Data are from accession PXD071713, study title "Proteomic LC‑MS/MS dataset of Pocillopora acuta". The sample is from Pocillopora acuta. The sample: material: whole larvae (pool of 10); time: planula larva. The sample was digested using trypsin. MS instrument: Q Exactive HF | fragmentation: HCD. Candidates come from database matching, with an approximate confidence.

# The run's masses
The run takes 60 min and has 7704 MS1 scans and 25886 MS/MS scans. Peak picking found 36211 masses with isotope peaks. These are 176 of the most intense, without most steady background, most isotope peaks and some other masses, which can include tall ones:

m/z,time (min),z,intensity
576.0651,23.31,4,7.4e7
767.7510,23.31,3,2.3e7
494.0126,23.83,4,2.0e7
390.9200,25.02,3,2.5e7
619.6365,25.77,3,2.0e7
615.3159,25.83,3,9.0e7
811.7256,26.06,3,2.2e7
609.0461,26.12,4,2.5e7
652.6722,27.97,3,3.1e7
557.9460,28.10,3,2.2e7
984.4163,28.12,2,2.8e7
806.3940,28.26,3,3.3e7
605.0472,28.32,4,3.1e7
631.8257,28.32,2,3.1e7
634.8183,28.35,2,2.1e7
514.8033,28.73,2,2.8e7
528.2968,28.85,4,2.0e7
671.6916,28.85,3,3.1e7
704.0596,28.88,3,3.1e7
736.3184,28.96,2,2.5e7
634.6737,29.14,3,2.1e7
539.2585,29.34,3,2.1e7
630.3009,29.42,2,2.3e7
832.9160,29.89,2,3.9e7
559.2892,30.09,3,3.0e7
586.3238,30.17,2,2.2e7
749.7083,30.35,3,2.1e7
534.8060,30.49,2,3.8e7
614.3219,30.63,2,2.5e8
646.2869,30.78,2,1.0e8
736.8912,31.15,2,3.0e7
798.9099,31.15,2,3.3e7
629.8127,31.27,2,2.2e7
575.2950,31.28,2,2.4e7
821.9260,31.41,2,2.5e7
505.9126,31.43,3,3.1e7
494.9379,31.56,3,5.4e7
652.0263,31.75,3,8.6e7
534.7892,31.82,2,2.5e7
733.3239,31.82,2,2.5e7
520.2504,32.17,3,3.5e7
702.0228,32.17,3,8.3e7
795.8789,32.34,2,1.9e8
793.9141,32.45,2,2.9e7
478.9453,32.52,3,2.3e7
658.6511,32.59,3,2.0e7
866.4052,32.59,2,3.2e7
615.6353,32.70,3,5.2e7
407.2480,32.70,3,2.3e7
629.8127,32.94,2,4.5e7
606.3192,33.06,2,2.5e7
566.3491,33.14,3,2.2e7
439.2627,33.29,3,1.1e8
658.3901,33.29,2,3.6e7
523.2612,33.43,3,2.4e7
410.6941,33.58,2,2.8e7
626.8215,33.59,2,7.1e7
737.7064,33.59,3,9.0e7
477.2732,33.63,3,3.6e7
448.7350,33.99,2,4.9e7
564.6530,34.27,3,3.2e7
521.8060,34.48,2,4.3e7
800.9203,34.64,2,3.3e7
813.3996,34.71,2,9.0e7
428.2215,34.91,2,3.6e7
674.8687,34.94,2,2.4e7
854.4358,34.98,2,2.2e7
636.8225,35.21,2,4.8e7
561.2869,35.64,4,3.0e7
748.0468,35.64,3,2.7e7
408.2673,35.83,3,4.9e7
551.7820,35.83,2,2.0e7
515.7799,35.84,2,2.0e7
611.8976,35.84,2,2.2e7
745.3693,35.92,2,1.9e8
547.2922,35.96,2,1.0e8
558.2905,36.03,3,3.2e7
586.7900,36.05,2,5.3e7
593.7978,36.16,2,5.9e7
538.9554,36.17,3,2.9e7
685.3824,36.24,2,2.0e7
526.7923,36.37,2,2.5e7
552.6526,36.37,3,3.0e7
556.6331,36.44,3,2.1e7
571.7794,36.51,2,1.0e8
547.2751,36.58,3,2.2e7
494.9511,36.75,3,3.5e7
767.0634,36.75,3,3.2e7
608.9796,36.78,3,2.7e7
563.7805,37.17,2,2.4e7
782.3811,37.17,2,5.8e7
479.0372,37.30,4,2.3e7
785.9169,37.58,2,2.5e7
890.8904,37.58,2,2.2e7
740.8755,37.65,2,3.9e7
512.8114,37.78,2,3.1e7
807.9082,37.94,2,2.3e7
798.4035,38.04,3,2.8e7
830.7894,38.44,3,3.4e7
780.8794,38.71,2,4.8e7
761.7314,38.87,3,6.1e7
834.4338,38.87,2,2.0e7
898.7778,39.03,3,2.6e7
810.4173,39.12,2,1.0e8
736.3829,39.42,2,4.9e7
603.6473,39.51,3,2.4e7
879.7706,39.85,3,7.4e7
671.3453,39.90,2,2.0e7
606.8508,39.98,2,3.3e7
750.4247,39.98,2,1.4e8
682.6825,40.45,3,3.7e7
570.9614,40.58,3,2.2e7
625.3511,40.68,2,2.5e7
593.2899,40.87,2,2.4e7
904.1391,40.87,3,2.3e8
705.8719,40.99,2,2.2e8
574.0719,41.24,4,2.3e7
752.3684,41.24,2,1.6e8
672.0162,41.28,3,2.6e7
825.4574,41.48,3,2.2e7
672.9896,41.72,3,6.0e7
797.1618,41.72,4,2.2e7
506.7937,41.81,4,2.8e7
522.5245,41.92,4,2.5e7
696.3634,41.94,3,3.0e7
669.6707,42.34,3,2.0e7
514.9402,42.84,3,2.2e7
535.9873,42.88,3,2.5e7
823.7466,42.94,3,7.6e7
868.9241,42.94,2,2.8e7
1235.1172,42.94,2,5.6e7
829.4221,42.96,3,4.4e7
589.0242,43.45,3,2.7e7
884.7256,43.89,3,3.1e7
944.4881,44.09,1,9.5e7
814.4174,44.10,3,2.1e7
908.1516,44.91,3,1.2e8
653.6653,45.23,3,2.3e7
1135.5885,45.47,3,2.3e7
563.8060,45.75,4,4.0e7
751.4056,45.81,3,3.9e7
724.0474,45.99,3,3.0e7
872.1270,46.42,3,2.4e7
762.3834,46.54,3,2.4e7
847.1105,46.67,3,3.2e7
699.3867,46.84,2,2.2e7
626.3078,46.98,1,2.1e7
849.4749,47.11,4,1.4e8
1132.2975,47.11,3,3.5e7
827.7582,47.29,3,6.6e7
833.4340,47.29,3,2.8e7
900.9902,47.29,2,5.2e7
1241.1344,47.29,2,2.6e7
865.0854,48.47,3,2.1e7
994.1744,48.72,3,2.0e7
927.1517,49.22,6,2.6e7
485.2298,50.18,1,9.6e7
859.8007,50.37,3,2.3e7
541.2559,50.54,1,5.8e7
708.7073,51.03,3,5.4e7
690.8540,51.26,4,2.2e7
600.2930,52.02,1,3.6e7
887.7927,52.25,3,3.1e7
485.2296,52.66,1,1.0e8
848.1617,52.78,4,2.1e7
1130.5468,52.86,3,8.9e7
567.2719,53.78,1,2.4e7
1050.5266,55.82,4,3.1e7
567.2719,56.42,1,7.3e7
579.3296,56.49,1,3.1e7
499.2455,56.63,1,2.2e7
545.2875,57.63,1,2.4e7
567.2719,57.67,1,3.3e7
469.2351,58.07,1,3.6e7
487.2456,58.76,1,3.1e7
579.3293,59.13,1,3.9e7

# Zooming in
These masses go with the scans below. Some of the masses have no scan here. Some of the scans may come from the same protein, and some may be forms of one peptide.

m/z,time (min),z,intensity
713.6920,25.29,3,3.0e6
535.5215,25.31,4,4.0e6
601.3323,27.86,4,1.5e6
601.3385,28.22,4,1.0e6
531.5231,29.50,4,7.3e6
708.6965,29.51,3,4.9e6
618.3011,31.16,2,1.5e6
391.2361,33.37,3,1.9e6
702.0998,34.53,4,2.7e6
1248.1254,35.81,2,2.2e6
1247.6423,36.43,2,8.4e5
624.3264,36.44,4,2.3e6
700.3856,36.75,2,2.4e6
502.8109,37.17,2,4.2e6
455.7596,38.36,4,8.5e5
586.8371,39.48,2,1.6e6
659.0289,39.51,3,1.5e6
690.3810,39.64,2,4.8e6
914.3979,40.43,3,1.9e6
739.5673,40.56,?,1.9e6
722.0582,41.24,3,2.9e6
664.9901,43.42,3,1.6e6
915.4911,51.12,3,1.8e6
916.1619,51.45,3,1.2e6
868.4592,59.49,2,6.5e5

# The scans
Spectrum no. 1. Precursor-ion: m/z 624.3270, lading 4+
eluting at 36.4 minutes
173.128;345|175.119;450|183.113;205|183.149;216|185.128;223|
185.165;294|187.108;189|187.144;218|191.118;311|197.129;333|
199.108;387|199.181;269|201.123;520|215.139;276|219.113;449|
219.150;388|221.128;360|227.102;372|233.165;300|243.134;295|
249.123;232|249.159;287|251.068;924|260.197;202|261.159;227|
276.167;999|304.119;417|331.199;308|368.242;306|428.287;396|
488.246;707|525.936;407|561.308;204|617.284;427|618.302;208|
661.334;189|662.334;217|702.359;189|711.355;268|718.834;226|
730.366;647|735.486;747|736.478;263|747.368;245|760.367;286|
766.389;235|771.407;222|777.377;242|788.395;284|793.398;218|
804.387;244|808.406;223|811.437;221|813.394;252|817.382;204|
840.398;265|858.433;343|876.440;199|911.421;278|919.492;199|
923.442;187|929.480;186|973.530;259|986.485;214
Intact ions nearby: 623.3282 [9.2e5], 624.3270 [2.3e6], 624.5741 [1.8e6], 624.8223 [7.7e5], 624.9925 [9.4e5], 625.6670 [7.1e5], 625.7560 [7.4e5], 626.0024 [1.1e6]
Ion assignments: 175.119 y1, 276.167 y2, 488.246 y4, 617.284 y5, 730.366 y6, 858.433 y7, 986.485 y8, 788.395 y13++, 219.113 b2, 919.492 b8, 191.118 a2
Match: FAIFTKPNYQGLQQQLEPDTR, probability 0.90
From: Beta/gamma crystallin 'Greek key' domain-containing protein (pdam_00000972, A0A3M6T6G0, Pocillopora damicornis)

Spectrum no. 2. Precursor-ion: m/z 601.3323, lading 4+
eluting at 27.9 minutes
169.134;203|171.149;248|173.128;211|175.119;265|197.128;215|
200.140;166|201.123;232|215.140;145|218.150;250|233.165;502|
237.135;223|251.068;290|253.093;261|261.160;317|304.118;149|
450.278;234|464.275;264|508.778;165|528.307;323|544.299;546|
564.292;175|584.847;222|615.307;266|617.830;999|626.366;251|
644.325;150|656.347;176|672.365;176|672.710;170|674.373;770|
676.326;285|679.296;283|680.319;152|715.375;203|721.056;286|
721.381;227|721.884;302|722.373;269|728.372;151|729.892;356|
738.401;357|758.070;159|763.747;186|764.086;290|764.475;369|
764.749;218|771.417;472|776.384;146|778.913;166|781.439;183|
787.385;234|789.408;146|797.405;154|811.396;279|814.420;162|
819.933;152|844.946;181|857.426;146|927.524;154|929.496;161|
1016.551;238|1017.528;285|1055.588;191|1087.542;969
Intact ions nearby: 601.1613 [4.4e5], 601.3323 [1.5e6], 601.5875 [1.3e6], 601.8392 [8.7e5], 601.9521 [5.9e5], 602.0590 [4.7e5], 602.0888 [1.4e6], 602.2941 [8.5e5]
Ion assignments: 218.150 y2, 1016.551 y9, 508.778 y9++, 544.299 y10++, 617.830 y11++, 674.373 y12++, 738.401 y13++, 819.933 y14++, 721.056 y19+++, 763.747 y20+++, 764.475 b7, 464.275 b8++, 1055.588 b9, 528.307 b9++, 584.847 b10++, 200.140 y2-H2O, 201.123 y2-NH3, 729.892 y13-NH3++, 764.086 y20+++ isotope
Match: IKRPPTAYQLFASANREQLAK, probability 0.90
From: HMG box domain-containing protein (pdam_00013114, A0A3M6TWC6, Pocillopora damicornis)

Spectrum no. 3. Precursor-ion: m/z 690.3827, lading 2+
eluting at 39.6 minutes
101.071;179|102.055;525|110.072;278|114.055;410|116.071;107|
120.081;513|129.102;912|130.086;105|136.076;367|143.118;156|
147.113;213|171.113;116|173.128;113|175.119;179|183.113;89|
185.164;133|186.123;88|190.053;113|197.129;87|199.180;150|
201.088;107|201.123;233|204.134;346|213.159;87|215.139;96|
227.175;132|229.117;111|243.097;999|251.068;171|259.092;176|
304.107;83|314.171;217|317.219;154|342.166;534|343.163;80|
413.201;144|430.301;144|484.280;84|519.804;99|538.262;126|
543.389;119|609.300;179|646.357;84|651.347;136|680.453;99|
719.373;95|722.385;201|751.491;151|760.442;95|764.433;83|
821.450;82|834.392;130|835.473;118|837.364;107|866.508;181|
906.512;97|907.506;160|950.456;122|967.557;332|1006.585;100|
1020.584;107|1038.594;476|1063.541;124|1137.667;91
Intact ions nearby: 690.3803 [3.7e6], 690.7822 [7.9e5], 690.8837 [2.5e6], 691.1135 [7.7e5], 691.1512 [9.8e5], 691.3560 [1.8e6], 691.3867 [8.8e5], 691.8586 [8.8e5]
Ion assignments: 147.113 y1, 204.134 y2, 317.219 y3, 430.301 y4, 543.389 y5, 680.453 y6, 751.491 y7, 866.508 y8, 967.557 y9, 484.280 y9++, 1038.594 y10, 519.804 y10++, 1137.667 y11, 114.055 b1, 243.097 b2, 342.166 b3, 413.201 b4, 837.364 b8, 950.456 b9, 1063.541 b10, 129.102 y1-H2O, 130.086 y1-NH3, 186.123 y2-H2O, 1020.584 y10-H2O, 314.171 a3, 143.118 int. VA-CO, 171.113 int. VA, 199.180 int. LL-CO, 201.123 int. EV-CO, 227.175 int. LL, 229.117 int. EV, 102.055 imm E, 110.072 imm H
Match: [Acetyl]-AEVATDAHLLLGK, probability 0.99
From: C-1-tetrahydrofolate synthase, cytoplasmic (PMEA_00015799, A0AAU9X235, Pocillopora meandrina)

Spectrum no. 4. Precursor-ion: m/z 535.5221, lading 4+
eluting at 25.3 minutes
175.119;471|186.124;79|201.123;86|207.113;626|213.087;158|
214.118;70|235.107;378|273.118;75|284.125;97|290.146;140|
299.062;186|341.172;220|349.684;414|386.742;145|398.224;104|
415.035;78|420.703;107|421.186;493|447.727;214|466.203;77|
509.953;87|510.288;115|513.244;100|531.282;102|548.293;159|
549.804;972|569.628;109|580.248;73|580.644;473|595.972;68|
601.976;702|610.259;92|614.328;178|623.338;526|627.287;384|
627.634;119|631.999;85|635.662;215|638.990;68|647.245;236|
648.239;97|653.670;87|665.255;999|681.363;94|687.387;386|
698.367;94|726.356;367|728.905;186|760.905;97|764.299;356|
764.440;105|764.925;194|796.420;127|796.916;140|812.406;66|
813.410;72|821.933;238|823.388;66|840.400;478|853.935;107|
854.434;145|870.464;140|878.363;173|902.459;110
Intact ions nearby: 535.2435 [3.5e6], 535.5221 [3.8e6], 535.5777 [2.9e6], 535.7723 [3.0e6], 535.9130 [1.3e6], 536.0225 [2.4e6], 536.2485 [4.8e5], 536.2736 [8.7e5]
Ion assignments: 175.119 y1, 386.742 y6++, 549.804 y9++, 623.338 y10++, 687.387 y11++, 760.905 y12++, 796.420 y13++, 531.282 y13+++, 853.935 y14++, 569.628 y14+++, 902.459 y15++, 601.976 y15+++, 635.662 y16+++, 235.107 b2, 614.328 y10-H2O++, 728.905 y12-CH4SO++, 821.933 y14-CH4SO++, 870.464 y15-CH4SO++, 207.113 a2, 284.125 int. PDA, 796.916 y13++ isotope, 854.434 y14++ isotope
Match: YATPDAM[Oxidation]KFPNDRLQSLR, probability 0.99
From: Beta/gamma crystallin 'Greek key' domain-containing protein (pdam_00000972, A0A3M6T6G0, Pocillopora damicornis)
Likely co-fragmented peptide: FLHDNVNVEDMDR, 3+, precursor 535.24. Ions: 290.146 y2, 421.186 y3, 513.244 b4, 627.287 b5, 665.255 y5, 726.356 b6, 840.400 b7, 878.363 y7

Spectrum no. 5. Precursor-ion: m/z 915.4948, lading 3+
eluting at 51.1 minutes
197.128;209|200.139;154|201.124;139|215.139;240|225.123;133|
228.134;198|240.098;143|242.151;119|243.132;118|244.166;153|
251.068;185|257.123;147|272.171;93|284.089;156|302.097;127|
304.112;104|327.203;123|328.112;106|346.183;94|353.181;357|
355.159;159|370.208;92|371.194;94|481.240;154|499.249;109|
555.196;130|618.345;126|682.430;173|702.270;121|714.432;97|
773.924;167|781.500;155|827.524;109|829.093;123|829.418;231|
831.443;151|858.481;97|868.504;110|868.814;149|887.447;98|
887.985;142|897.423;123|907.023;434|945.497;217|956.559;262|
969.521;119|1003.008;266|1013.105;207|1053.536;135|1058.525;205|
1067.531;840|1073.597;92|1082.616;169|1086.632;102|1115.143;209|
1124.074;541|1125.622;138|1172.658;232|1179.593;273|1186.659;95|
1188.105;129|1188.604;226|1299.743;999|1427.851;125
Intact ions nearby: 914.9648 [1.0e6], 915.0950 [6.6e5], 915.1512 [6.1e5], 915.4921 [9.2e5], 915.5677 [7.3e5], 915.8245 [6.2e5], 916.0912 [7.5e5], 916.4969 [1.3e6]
Ion assignments: 827.524 y7, 1299.743 y11, 1427.851 y12, 714.432 y12++, 907.023 y17++, 956.559 y18++, 1013.105 y19++, 1086.632 y20++, 1115.143 y21++, 1172.658 y22++, 302.097 b3, 682.430 y6-NH3, 284.089 b3-H2O, 702.270 b7-H2O, 327.203 int. LVGG
Match: EGDVDGFLVGGASLKPEFVQIINARL, probability 0.90
From: Triosephosphate isomerase (pdam_00011133, A0A3M6U3T0, Pocillopora damicornis)

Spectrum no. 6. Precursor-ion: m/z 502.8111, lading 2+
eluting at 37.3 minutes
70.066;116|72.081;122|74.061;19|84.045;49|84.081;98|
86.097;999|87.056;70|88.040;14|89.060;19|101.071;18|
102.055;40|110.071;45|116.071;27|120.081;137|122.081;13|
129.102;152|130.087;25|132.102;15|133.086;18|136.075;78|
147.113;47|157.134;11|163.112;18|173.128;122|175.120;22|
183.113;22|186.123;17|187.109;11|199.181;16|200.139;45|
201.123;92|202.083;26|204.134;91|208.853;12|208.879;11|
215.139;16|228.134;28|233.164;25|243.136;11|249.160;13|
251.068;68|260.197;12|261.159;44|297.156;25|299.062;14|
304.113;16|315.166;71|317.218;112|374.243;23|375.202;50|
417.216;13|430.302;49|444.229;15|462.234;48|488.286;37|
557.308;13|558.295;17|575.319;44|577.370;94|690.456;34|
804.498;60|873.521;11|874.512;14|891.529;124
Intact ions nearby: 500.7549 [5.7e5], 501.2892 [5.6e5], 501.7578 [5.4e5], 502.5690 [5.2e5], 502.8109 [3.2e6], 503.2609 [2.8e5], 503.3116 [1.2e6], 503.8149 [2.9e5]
Ion assignments: 147.113 y1, 204.134 y2, 317.218 y3, 430.302 y4, 577.370 y5, 690.456 y6, 804.498 y7, 891.529 y8, 201.123 b2, 315.166 b3, 575.319 b5, 129.102 y1-H2O, 130.087 y1-NH3, 186.123 y2-H2O, 187.109 y2-NH3, 873.521 y8-H2O, 183.113 b2-H2O, 297.156 b3-H2O, 557.308 b5-H2O, 558.295 b5-NH3, 173.128 a2, 200.139 int. NI-CO, 202.083 int. SN, 228.134 int. NI, 233.164 int. IF-CO, 261.159 int. IF, 374.243 int. IFI, 375.202 int. NIF, 462.234 int. SNIF, 488.286 int. NIFI, 84.081 imm K-NH3, 86.097 imm L/I, 87.056 imm N, 120.081 imm F
Match: ISNIFIIGK, probability 0.99
From: RNA-binding S4 domain-containing protein (PMEA_00009128, A0AAU9WPY0, Pocillopora meandrina)

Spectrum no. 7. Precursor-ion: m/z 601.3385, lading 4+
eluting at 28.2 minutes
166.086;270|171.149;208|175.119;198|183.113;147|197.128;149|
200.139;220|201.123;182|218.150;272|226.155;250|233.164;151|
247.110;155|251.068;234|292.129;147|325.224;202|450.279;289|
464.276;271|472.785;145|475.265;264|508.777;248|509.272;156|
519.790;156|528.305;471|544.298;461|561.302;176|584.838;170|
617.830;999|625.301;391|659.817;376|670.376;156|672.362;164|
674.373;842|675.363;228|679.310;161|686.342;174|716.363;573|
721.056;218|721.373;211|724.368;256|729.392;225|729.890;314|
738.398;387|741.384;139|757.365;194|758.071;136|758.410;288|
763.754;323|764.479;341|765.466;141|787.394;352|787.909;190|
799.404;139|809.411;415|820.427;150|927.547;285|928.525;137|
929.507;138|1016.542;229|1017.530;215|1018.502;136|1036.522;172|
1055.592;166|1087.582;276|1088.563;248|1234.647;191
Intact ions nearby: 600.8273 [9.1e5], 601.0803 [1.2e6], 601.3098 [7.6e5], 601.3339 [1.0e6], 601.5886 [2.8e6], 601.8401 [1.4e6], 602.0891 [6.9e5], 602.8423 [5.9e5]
Same precursor as scan 2 and at about the same time. The peaks in common include that scan's y9, y9++, y10++, y11++, y12++, y13++, y19+++ and y20+++.
Ion assignments: 218.150 y2, 929.507 y8, 1016.542 y9, 508.777 y9++, 1087.582 y10, 544.298 y10++, 1234.647 y11, 617.830 y11++, 674.373 y12++, 738.398 y13++, 721.056 y19+++, 763.754 y20+++, 764.479 b7, 927.547 b8, 464.276 b8++, 1055.592 b9, 528.305 b9++, 584.838 b10++, 200.139 y2-H2O, 201.123 y2-NH3, 729.392 y13-H2O++, 729.890 y13-NH3++, 519.790 b9-NH3++, 292.129 int. YQ
Match: IKRPPTAYQLFASANREQLAK, probability 0.99
From: HMG box domain-containing protein (pdam_00013114, A0A3M6TWC6, Pocillopora damicornis)

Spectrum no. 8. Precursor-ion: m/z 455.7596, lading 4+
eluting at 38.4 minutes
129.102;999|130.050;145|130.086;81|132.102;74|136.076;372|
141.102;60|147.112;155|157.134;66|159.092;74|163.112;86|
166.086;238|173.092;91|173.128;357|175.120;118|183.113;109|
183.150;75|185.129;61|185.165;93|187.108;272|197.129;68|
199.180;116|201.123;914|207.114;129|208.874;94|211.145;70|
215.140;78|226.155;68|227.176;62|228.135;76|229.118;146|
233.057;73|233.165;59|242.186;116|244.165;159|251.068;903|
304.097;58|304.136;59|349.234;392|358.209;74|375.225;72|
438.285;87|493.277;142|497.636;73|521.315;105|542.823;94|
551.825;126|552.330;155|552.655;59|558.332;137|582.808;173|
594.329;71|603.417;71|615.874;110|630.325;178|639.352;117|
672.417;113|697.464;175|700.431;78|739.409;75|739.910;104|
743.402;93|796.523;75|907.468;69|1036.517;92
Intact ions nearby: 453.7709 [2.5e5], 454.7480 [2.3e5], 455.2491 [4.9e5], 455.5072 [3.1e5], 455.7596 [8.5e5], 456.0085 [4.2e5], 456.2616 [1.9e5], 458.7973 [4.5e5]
Ion assignments: 147.112 y1, 244.165 y2, 358.209 y3, 594.329 y5, 907.468 y8, 1036.517 y9, 582.808 y10++, 639.352 y11++, 739.409 y13++, 493.277 y13+++, 229.118 b2, 129.102 y1-H2O, 130.086 y1-NH3, 226.155 y2-H2O, 201.123 a2, 739.910 y13++ isotope
Match: DLISILKEANQHVNPK as its M+1 isotope, probability 0.99
From: RNA helicase (PMEA_00017962, A0AAU9X4W2, Pocillopora meandrina)

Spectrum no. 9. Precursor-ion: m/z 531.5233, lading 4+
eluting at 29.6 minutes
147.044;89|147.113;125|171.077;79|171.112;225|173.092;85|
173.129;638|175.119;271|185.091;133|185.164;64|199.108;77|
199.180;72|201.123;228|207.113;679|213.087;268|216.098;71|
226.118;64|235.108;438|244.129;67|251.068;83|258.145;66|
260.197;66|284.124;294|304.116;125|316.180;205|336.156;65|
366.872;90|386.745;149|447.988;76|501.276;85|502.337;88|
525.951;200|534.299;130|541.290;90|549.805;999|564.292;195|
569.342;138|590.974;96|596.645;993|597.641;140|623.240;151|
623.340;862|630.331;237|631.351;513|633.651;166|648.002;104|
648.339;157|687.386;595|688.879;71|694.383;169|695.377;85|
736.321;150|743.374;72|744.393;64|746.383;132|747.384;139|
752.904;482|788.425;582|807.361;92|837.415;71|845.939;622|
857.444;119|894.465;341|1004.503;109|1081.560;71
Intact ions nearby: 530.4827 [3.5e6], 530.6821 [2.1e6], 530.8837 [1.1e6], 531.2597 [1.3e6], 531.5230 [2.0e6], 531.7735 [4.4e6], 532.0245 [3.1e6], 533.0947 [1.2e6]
Relative to scan 4, this peptide measures about 16.00 Da lighter. Recurring here: scan 4's b2, y1, y6++, y9++, y10++ and y11++. Shifted by that mass, divided by the ion's charge: scan 4's y12++ to 752.904, y13++ to 788.425, y13+++ to 525.951, y14++ to 845.939, y14+++ to 564.292.
Ion assignments: 175.119 y1, 386.745 y6++, 501.276 y8++, 549.805 y9++, 366.872 y9+++, 623.340 y10++, 687.386 y11++, 752.904 y12++, 788.425 y13++, 525.951 y13+++, 845.939 y14++, 564.292 y14+++, 894.465 y15++, 596.645 y15+++, 630.331 y16+++, 235.108 b2, 336.156 b3, 541.290 y9-NH3++, 744.393 y12-NH3++, 207.113 a2, 171.112 int. TP-CO, 173.092 int. AT, 173.129 int. SL-CO, 185.091 int. PD-CO, 199.108 int. TP, 201.123 int. SL, 213.087 int. PD, 216.098 int. QS, 284.124 int. PDA
Match: YATPDAMKFPNDRLQSLR, probability 0.99
From: Beta/gamma crystallin 'Greek key' domain-containing protein (pdam_00000972, A0A3M6T6G0, Pocillopora damicornis)

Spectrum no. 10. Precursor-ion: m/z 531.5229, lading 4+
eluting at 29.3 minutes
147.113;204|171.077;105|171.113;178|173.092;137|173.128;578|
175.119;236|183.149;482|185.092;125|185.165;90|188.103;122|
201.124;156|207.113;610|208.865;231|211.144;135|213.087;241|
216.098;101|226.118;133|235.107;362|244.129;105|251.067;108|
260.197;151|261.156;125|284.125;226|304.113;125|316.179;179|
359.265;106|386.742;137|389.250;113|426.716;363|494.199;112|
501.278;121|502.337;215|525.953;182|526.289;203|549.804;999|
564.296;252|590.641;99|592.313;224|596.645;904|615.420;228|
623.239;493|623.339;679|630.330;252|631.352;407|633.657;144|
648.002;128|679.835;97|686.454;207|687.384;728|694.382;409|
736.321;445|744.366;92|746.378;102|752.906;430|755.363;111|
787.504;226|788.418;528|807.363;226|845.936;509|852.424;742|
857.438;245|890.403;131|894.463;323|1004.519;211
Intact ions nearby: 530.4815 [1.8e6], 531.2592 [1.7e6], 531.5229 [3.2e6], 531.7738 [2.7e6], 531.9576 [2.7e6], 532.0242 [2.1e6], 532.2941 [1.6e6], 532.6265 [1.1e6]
Same precursor as scan 9 and at about the same time. Shared peaks include that scan's y12++, y13++, y13+++, y14++, y14+++, y15++, y15+++ and y16+++.
Ion assignments: 175.119 y1, 386.742 y6++, 501.278 y8++, 549.804 y9++, 623.339 y10++, 687.384 y11++, 752.906 y12++, 788.418 y13++, 525.953 y13+++, 845.936 y14++, 564.296 y14+++, 894.463 y15++, 596.645 y15+++, 630.330 y16+++, 235.107 b2, 207.113 a2, 173.092 int. AT, 173.128 int. SL-CO, 185.092 int. PD-CO, 188.103 int. QS-CO, 201.124 int. SL, 213.087 int. PD, 216.098 int. QS, 284.125 int. PDA, 526.289 y13+++ isotope
Match: YATPDAMKFPNDRLQSLR, probability 0.99
From: Beta/gamma crystallin 'Greek key' domain-containing protein (pdam_00000972, A0A3M6T6G0, Pocillopora damicornis)

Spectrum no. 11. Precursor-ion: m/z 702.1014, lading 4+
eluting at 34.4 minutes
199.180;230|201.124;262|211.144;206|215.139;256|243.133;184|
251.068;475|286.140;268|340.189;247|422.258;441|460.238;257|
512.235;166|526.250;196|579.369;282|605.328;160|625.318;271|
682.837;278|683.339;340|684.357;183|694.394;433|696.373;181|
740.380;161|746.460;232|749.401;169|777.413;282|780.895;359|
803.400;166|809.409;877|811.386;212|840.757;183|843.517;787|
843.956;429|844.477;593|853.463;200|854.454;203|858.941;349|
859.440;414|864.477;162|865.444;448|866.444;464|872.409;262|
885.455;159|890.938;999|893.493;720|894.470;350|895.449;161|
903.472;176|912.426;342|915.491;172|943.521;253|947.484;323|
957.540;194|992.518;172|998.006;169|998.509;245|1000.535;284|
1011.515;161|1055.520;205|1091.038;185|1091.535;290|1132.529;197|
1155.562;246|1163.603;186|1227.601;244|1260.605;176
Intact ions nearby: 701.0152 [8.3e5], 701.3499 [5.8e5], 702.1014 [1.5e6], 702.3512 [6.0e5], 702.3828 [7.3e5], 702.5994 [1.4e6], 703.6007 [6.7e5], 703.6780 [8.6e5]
Ion assignments: 579.369 y4, 694.394 y5, 1011.515 y8, 1227.601 y10, 682.837 y11++, 780.895 y13++, 809.409 y14++, 890.938 y15++, 947.484 y16++, 998.006 y17++, 1055.520 y18++, 1091.038 y19++, 1155.562 y20++, 840.757 y22+++, 286.140 b3, 625.318 b6, 811.386 b8, 912.426 b9, 1163.603 y10-CH4SO, 777.413 y14-CH4SO++, 858.941 y15-CH4SO++, 340.189 int. PLE, 526.250 int. PLEAD, 683.339 y11++ isotope, 859.440 y15-CH4SO++ isotope, 998.509 y17++ isotope, 1091.535 y19++ isotope
Match: IGDPLEADTLYGPVHSEM[Oxidation]AVDIYKR, probability 0.99
From: aldehyde dehydrogenase (NAD(+)) (pdam_00021400, A0A3M6TN89, Pocillopora damicornis)

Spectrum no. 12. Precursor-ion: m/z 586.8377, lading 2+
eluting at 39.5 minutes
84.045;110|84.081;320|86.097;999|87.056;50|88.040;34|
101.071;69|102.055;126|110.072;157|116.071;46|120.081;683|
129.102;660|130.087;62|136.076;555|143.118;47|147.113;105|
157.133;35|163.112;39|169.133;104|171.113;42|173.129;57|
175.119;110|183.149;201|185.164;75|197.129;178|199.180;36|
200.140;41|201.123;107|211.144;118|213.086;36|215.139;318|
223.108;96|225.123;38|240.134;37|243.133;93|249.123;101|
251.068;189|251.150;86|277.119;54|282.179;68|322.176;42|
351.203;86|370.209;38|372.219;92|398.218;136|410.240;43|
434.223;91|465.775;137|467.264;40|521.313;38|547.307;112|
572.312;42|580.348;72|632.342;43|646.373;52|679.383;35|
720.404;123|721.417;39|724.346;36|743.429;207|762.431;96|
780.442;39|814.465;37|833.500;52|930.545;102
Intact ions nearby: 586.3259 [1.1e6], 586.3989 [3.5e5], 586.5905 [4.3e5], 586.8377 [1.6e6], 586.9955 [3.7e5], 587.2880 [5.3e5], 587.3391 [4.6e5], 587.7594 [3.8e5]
Ion assignments: 223.108 y2, 351.203 y3, 521.313 y5, 720.404 y7, 833.500 y8, 930.545 y9, 465.775 y9++, 243.133 b2, 632.342 y6-NH3, 225.123 b2-H2O, 322.176 b3-H2O, 102.055 a1, 215.139 a2, 282.179 int. PLA, 370.209 int. LAQG, 410.240 int. PLAQ, 467.264 int. PLAQG, 580.348 int. PLAQGI, 84.045 imm E-H2O, 84.081 imm K-NH3, 86.097 imm L/I, 101.071 imm Q, 120.081 imm F
Match: ELPLAQGIKFG, probability 0.99
From: aldehyde dehydrogenase (NAD(+)) (pdam_00021400, A0A3M6TN89, Pocillopora damicornis)
Likely co-fragmented peptide: IHFPLATYAPVISAEK, 3+, precursor 586.33. Ions: 147.113 y1, 251.150 b2, 398.218 b3, 434.223 y4, 547.307 y5, 646.373 y6, 743.429 y7, 780.442 b7, 814.465 y8

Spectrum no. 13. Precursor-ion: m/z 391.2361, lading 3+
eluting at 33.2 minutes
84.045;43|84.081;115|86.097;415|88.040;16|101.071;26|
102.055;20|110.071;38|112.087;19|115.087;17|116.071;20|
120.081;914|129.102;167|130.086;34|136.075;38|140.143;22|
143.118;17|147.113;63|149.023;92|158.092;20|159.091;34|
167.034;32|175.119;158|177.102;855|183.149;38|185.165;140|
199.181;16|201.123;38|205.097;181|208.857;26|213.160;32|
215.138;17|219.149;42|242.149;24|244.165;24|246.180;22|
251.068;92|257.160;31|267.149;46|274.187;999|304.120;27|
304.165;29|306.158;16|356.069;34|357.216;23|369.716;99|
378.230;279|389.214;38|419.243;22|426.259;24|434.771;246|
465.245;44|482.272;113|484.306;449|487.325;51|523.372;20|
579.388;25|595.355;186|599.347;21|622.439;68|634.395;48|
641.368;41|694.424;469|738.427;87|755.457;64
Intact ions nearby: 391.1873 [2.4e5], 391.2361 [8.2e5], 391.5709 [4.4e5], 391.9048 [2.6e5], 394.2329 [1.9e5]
Ion assignments: 175.119 y1, 274.187 y2, 389.214 y3, 755.457 y6, 378.230 y6++, 434.771 y7++, 484.306 y8++, 205.097 b2, 304.165 b3, 158.092 y1-NH3, 257.160 y2-NH3, 641.368 y5-NH3, 738.427 y6-NH3, 369.716 y6-NH3++, 426.259 y7-NH3++, 177.102 a2, 185.165 int. VL-CO, 213.160 int. VL, 482.272 int. PIRD, 86.097 imm L/I, 88.040 imm D, 112.087 imm R-NH3, 120.081 imm F
Match: GFVLPIRDVR, probability 0.99
From: C-1-tetrahydrofolate synthase, cytoplasmic (PMEA_00015799, A0AAU9X235, Pocillopora meandrina)

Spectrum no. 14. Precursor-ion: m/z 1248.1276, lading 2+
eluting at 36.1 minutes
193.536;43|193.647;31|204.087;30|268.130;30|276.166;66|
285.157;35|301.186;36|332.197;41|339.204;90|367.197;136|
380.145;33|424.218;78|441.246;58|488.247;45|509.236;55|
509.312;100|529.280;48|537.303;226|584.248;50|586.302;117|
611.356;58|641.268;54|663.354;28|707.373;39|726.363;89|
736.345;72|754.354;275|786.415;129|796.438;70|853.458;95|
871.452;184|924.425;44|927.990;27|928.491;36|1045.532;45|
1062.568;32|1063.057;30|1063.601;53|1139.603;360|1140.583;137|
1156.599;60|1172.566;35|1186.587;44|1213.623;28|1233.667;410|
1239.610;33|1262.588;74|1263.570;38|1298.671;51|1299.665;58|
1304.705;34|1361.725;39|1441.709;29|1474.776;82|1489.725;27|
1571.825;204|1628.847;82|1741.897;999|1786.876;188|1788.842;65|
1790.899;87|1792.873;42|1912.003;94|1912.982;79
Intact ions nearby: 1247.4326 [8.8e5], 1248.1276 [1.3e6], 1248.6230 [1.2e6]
Ion assignments: -
Match: no confident match

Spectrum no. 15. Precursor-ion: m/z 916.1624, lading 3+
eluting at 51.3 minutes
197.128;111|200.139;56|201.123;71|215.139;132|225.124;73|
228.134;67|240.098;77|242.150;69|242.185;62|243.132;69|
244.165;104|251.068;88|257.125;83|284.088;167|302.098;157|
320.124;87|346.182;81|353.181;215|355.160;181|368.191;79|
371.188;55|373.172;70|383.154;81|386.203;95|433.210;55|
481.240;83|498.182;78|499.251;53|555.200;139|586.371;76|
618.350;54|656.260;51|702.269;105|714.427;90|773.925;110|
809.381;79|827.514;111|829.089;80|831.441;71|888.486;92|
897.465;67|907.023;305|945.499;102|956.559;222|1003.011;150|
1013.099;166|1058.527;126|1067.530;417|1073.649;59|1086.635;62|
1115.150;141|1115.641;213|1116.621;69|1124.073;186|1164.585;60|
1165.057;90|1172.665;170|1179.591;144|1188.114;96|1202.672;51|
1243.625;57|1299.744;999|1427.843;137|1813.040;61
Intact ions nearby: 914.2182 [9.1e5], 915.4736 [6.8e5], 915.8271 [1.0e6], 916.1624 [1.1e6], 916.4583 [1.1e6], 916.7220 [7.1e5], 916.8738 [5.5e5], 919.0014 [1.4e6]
Ion assignments: 586.371 y5, 827.514 y7, 1073.649 y9, 1299.744 y11, 1427.843 y12, 714.427 y12++, 1813.040 y17, 907.023 y17++, 956.559 y18++, 1013.099 y19++, 1086.635 y20++, 1115.150 y21++, 1172.665 y22++, 302.098 b3, 284.088 b3-H2O, 383.154 b4-H2O, 498.182 b5-H2O, 555.200 b6-H2O, 702.269 b7-H2O, 200.139 int. VQ-CO, 201.123 int. SL, 228.134 int. VQ, 242.150 int. QI, 242.185 int. LK, 320.124 int. DGF, 433.210 int. DGFL
Match: EGDVDGFLVGGASLKPEFVQIINARL as its M+2 isotope, probability 0.99
From: Triosephosphate isomerase (pdam_00011133, A0A3M6U3T0, Pocillopora damicornis)

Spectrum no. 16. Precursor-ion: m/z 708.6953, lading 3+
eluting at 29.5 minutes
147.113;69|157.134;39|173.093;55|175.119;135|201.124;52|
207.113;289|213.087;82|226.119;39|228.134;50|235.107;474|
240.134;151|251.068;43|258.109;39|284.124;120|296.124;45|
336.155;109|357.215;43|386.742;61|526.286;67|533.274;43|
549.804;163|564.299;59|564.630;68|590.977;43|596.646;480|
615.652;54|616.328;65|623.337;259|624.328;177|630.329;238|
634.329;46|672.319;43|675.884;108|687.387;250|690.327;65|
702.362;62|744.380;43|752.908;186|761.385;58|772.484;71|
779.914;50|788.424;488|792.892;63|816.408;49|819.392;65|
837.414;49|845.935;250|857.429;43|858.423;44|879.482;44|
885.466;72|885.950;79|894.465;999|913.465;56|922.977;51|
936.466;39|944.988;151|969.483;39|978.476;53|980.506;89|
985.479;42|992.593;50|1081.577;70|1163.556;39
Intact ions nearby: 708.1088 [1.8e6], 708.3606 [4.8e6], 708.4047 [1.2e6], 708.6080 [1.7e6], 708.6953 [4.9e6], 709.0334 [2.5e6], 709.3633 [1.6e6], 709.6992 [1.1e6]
Ion assignments: 175.119 y1, 772.484 y6, 386.742 y6++, 549.804 y9++, 623.337 y10++, 687.387 y11++, 752.908 y12++, 788.424 y13++, 845.935 y14++, 894.465 y15++, 596.646 y15+++, 944.988 y16++, 630.329 y16+++, 980.506 y17++, 235.107 b2, 336.155 b3, 1081.577 y9-NH3, 779.914 y13-NH3++, 885.466 y15-H2O++, 885.950 y15-NH3++, 936.466 y16-NH3++, 207.113 a2, 702.362 precursor-H2O+++, 173.093 int. AT, 201.124 int. SL, 213.087 int. PD, 284.124 int. PDA, 690.327 int. PDAMKF
Match: YATPDAMKFPNDRLQSLR as its M+1 isotope, probability 0.99
From: Beta/gamma crystallin 'Greek key' domain-containing protein (pdam_00000972, A0A3M6T6G0, Pocillopora damicornis)

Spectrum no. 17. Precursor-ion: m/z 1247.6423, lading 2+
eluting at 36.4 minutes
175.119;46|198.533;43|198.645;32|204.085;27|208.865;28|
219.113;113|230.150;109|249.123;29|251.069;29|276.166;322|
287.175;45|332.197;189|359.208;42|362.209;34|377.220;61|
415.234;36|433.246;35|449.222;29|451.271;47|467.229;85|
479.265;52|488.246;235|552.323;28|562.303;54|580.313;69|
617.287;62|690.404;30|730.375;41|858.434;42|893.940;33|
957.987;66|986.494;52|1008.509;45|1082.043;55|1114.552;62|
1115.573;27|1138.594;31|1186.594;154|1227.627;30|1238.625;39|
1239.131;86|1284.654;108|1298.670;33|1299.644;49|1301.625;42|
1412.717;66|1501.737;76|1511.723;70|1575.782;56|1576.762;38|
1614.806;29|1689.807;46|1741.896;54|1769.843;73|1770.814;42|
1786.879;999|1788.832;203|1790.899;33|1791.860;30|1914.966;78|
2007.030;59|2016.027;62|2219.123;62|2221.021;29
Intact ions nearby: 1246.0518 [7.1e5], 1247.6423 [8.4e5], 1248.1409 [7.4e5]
Same neutral mass as scan 1, at another charge and at about the same time. Shared peaks include that scan's b2, y1, y2, y4, y5, y6, y7 and y8.
Ion assignments: 175.119 y1, 276.166 y2, 488.246 y4, 617.287 y5, 730.375 y6, 858.434 y7, 986.494 y8, 1114.552 y9, 1227.627 y10, 1284.654 y11, 1412.717 y12, 1575.782 y13, 1689.807 y14, 1786.879 y15, 893.940 y15++, 1914.966 y16, 957.987 y16++, 2016.027 y17, 1008.509 y17++, 1082.043 y18++, 1138.594 y19++, 219.113 b2, 332.197 b3, 479.265 b4, 580.313 b5, 2007.030 b17, 2219.123 b19, 1769.843 y15-NH3, 562.303 b5-H2O, 690.404 b6-H2O, 451.271 a4, 1238.625 precursor-H2O++, 1239.131 precursor-NH3++, 230.150 int. TK, 249.123 int. FT, 359.208 int. FTK-H2O, 362.209 int. IFT, 377.220 int. FTK, 433.246 int. AIFT
Match: FAIFTKPNYQGLQQQLEPDTR, probability 0.99
From: Beta/gamma crystallin 'Greek key' domain-containing protein (pdam_00000972, A0A3M6T6G0, Pocillopora damicornis)

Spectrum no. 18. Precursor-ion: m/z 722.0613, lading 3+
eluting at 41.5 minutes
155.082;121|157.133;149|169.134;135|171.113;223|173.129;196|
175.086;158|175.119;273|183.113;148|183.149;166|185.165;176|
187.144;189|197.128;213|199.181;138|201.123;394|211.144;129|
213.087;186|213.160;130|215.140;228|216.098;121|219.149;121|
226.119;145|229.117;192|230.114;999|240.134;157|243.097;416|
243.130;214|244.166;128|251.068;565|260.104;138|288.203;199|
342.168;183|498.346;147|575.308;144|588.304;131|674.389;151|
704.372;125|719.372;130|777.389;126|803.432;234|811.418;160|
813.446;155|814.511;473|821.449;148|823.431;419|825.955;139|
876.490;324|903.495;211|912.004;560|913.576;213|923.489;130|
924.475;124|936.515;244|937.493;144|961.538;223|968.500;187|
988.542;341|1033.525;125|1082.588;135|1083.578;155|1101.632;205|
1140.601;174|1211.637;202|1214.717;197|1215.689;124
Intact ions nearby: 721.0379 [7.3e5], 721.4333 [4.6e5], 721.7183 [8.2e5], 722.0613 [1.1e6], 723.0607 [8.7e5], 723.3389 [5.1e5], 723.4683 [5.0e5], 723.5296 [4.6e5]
Against scan 3, the neutral mass is about 784.41 Da heavier. Recurring here: scan 3's b2 and b3. Shifted by that mass, divided by the ion's charge: scan 3's y2 to 988.542 (y9 here), y3 to 1101.632 (y10 here), y4 to 1214.717 (y11 here), y9++ to 876.490 (y16++ here), y10++ to 912.004 (y17++ here).
Ion assignments: 175.119 y1, 288.203 y2, 575.308 y5, 674.389 y6, 803.432 y7, 988.542 y9, 1101.632 y10, 1214.717 y11, 825.955 y15++, 876.490 y16++, 912.004 y17++, 961.538 y18++, 243.097 b2, 342.168 b3, 903.495 y17-NH3++, 1082.588 precursor++
Match: [Acetyl]-AEVATDAHLLLGKEVASEIR, probability 0.99
From: C-1-tetrahydrofolate synthase, cytoplasmic (PMEA_00015799, A0AAU9X235, Pocillopora meandrina)

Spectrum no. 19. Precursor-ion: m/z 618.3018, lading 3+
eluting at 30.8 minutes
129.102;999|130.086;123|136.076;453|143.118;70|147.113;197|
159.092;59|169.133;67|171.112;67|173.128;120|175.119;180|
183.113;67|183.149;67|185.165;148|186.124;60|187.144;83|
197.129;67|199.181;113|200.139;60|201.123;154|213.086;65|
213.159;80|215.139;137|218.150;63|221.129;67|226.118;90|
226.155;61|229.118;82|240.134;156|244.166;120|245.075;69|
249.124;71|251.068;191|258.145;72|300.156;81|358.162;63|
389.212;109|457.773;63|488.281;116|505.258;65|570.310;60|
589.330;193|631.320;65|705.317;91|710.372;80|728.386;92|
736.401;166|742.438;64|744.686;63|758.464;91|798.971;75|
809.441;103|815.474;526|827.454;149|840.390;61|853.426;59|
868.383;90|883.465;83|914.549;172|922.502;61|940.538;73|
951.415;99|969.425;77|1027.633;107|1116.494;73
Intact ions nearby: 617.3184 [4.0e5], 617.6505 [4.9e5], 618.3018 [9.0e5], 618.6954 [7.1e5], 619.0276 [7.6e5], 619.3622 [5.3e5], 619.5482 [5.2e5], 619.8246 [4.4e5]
Ion assignments: 147.113 y1, 218.150 y2, 389.212 y4, 488.281 y5, 589.330 y6, 736.401 y7, 883.465 y8, 705.317 b7, 868.383 b8, 969.425 b9, 1116.494 b10, 129.102 y1-H2O, 130.086 y1-NH3, 200.139 y2-H2O, 201.123 y2-NH3, 951.415 b9-H2O, 240.134 int. TVG-H2O, 258.145 int. TVG, 136.076 imm Y
Match: SDRTGTSYTFFTVGNAK as its M+1 isotope, probability 0.99
From: RNA helicase (PMEA_00017962, A0AAU9X4W2, Pocillopora meandrina)

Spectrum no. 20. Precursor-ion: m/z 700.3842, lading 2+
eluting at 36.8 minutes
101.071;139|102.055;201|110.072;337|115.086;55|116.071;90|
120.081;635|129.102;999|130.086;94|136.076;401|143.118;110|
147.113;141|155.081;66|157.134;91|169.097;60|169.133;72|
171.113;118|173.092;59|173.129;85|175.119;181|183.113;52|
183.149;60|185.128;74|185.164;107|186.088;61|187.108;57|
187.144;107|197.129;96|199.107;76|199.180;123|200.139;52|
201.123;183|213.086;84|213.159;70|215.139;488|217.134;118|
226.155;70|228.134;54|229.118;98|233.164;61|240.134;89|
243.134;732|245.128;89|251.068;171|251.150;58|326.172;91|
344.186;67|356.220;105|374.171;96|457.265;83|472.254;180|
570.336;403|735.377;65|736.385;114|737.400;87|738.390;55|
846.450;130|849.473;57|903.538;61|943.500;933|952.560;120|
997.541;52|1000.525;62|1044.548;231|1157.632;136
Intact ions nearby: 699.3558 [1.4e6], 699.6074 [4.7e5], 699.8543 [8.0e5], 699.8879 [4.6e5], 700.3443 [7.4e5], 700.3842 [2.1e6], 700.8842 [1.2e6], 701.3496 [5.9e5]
Ion assignments: 175.119 y1, 570.336 y5, 846.450 y7, 943.500 y8, 472.254 y8++, 1044.548 y9, 1157.632 y10, 243.134 b2, 356.220 b3, 457.265 b4, 215.139 a2, 157.134 int. AI-CO, 169.097 int. PA, 171.113 int. TP-CO, 185.128 int. AI, 199.107 int. TP, 200.139 int. IN-CO, 217.134 int. PF-CO, 228.134 int. IN, 245.128 int. PF, 374.171 int. PFE, 102.055 imm E, 120.081 imm F
Match: IEITPFEPAINR, probability 0.90
From: Uncharacterized protein (pdam_00011492, A0A3M6TUM2, Pocillopora damicornis)

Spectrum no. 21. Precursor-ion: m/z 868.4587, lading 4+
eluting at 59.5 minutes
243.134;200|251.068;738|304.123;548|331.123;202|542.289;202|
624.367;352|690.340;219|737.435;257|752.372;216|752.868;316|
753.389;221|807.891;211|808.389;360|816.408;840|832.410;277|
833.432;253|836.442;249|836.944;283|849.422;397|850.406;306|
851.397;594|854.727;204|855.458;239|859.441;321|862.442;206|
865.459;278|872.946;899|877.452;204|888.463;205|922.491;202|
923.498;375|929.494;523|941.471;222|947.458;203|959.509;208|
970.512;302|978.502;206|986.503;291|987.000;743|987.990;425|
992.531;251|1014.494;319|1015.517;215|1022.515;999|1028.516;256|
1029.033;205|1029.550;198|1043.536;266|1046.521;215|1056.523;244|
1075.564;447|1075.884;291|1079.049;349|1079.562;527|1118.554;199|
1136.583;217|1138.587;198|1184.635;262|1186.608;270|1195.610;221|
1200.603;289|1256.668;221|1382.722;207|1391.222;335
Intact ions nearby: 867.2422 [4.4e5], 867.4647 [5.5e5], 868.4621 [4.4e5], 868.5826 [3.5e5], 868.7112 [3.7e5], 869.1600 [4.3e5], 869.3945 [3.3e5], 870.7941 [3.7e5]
Ion assignments: 752.372 y13++, 816.408 y14++, 872.946 y15++, 929.494 y16++, 987.000 y17++, 1022.515 y18++, 1079.049 y19++, 690.340 b6, 1200.603 b11, 1014.494 y8-NH3, 807.891 y14-NH3++, 978.502 y17-NH3++, 1075.564 b20-H2O++, 331.123 int. SQD, 624.367 int. PKAVDI, 752.868 y13++ isotope, 808.389 y14-NH3++ isotope
Match: VFSQDIPKAVDILADIIQNSTLGEAEIERER as its M+1 isotope, probability 0.90
From: Mitochondrial-processing peptidase subunit beta (pdam_00016064, A0A3M6TVL9, Pocillopora damicornis)

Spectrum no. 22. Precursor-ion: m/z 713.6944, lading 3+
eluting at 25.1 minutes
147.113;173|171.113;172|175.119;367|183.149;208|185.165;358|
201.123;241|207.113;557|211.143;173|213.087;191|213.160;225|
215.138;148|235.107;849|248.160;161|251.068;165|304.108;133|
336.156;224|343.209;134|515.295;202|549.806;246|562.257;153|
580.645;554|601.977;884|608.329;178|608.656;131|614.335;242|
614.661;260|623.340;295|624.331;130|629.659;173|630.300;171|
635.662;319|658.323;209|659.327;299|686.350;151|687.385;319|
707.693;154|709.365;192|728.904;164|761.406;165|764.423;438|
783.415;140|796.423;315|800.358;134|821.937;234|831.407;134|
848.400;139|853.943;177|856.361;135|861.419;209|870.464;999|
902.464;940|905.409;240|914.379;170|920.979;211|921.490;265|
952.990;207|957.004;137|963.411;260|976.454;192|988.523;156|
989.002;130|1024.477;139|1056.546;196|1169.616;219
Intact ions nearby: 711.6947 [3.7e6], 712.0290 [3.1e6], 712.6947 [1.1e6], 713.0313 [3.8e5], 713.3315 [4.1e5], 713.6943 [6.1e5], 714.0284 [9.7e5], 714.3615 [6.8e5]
The same neutral mass as scan 4, in a different charge state and at about the same time. Recurring here: that scan's y9++, y10++, y11++, y13++, y14++, y15++, y15+++ and y16+++.
Ion assignments: 175.119 y1, 549.806 y9++, 623.340 y10++, 687.385 y11++, 796.423 y13++, 853.943 y14++, 902.464 y15++, 601.977 y15+++, 952.990 y16++, 635.662 y16+++, 235.107 b2, 336.156 b3, 614.335 y10-H2O++, 764.423 y13-CH4SO++, 821.937 y14-CH4SO++, 870.464 y15-CH4SO++, 207.113 a2, 707.693 precursor-H2O+++
Match: YATPDAM[Oxidation]KFPNDRLQSLR, probability 0.99
From: Beta/gamma crystallin 'Greek key' domain-containing protein (pdam_00000972, A0A3M6T6G0, Pocillopora damicornis)

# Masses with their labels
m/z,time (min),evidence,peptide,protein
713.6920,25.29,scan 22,YATPDAM[Oxidation]KFPNDRLQSLR,Beta/gamma crystallin 'Greek key' domain-containing protein (A0A3M6T6G0)
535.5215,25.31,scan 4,YATPDAM[Oxidation]KFPNDRLQSLR,Beta/gamma crystallin 'Greek key' domain-containing protein (A0A3M6T6G0)
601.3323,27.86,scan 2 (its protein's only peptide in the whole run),IKRPPTAYQLFASANREQLAK,HMG box domain-containing protein (A0A3M6TWC6) (rests on one peptide)
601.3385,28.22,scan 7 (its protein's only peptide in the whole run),IKRPPTAYQLFASANREQLAK,HMG box domain-containing protein (A0A3M6TWC6) (rests on one peptide)
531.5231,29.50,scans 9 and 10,YATPDAMKFPNDRLQSLR,Beta/gamma crystallin 'Greek key' domain-containing protein (A0A3M6T6G0)
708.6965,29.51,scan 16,YATPDAMKFPNDRLQSLR as its M+1 isotope,Beta/gamma crystallin 'Greek key' domain-containing protein (A0A3M6T6G0)
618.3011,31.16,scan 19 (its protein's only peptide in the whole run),SDRTGTSYTFFTVGNAK as its M+1 isotope,RNA helicase (A0AAU9X4W2) (rests on one peptide)
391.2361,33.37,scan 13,GFVLPIRDVR,"C-1-tetrahydrofolate synthase, cytoplasmic (A0AAU9X235)"
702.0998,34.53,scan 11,IGDPLEADTLYGPVHSEM[Oxidation]AVDIYKR,aldehyde dehydrogenase (NAD(+)) (A0A3M6TN89)
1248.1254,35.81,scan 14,unknown,-
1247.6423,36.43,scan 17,FAIFTKPNYQGLQQQLEPDTR,Beta/gamma crystallin 'Greek key' domain-containing protein (A0A3M6T6G0)
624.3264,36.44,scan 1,FAIFTKPNYQGLQQQLEPDTR,Beta/gamma crystallin 'Greek key' domain-containing protein (A0A3M6T6G0)
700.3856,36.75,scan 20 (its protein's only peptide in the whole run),IEITPFEPAINR,Uncharacterized protein (A0A3M6TUM2) (rests on one peptide)
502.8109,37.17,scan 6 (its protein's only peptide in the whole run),ISNIFIIGK,RNA-binding S4 domain-containing protein (A0AAU9WPY0) (rests on one peptide)
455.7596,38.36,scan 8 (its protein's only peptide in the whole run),DLISILKEANQHVNPK as its M+1 isotope,RNA helicase (A0AAU9X4W2) (rests on one peptide)
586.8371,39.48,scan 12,ELPLAQGIKFG,aldehyde dehydrogenase (NAD(+)) (A0A3M6TN89)
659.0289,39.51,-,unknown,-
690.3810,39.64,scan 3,[Acetyl]-AEVATDAHLLLGK,"C-1-tetrahydrofolate synthase, cytoplasmic (A0AAU9X235)"
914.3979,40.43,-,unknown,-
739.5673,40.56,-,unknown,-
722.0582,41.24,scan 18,[Acetyl]-AEVATDAHLLLGKEVASEIR,"C-1-tetrahydrofolate synthase, cytoplasmic (A0AAU9X235)"
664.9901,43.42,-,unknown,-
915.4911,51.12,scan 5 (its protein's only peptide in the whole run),EGDVDGFLVGGASLKPEFVQIINARL,Triosephosphate isomerase (A0A3M6U3T0) (rests on one peptide)
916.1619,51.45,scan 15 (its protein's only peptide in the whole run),EGDVDGFLVGGASLKPEFVQIINARL as its M+2 isotope,Triosephosphate isomerase (A0A3M6U3T0) (rests on one peptide)
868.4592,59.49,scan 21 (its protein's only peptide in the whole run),VFSQDIPKAVDILADIIQNSTLGEAEIERER as its M+1 isotope,Mitochondrial-processing peptidase subunit beta (A0A3M6TVL9) (rests on one peptide)

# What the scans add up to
- Scans 1, 4, 9, 10, 16, 17 and 22: 2 peptides of Beta/gamma crystallin 'Greek key' domain-containing protein (pdam_00000972, A0A3M6T6G0, Pocillopora damicornis). These scans cover residues 133-171 of its 173 residues.
- Scans 3, 13 and 18: 3 peptides of C-1-tetrahydrofolate synthase, cytoplasmic (PMEA_00015799, A0AAU9X235, Pocillopora meandrina). These scans cover residues 2-21 and 887-896 of its 939 residues.
- Scans 8 and 19: 2 peptides of RNA helicase (PMEA_00017962, A0AAU9X4W2, Pocillopora meandrina). These scans cover residues 441-457 and 461-476 of its 671 residues.
- Scans 11 and 12: 2 peptides of aldehyde dehydrogenase (NAD(+)) (pdam_00021400, A0A3M6TN89, Pocillopora damicornis). These scans cover residues 325-349 and 495-505 of its 505 residues.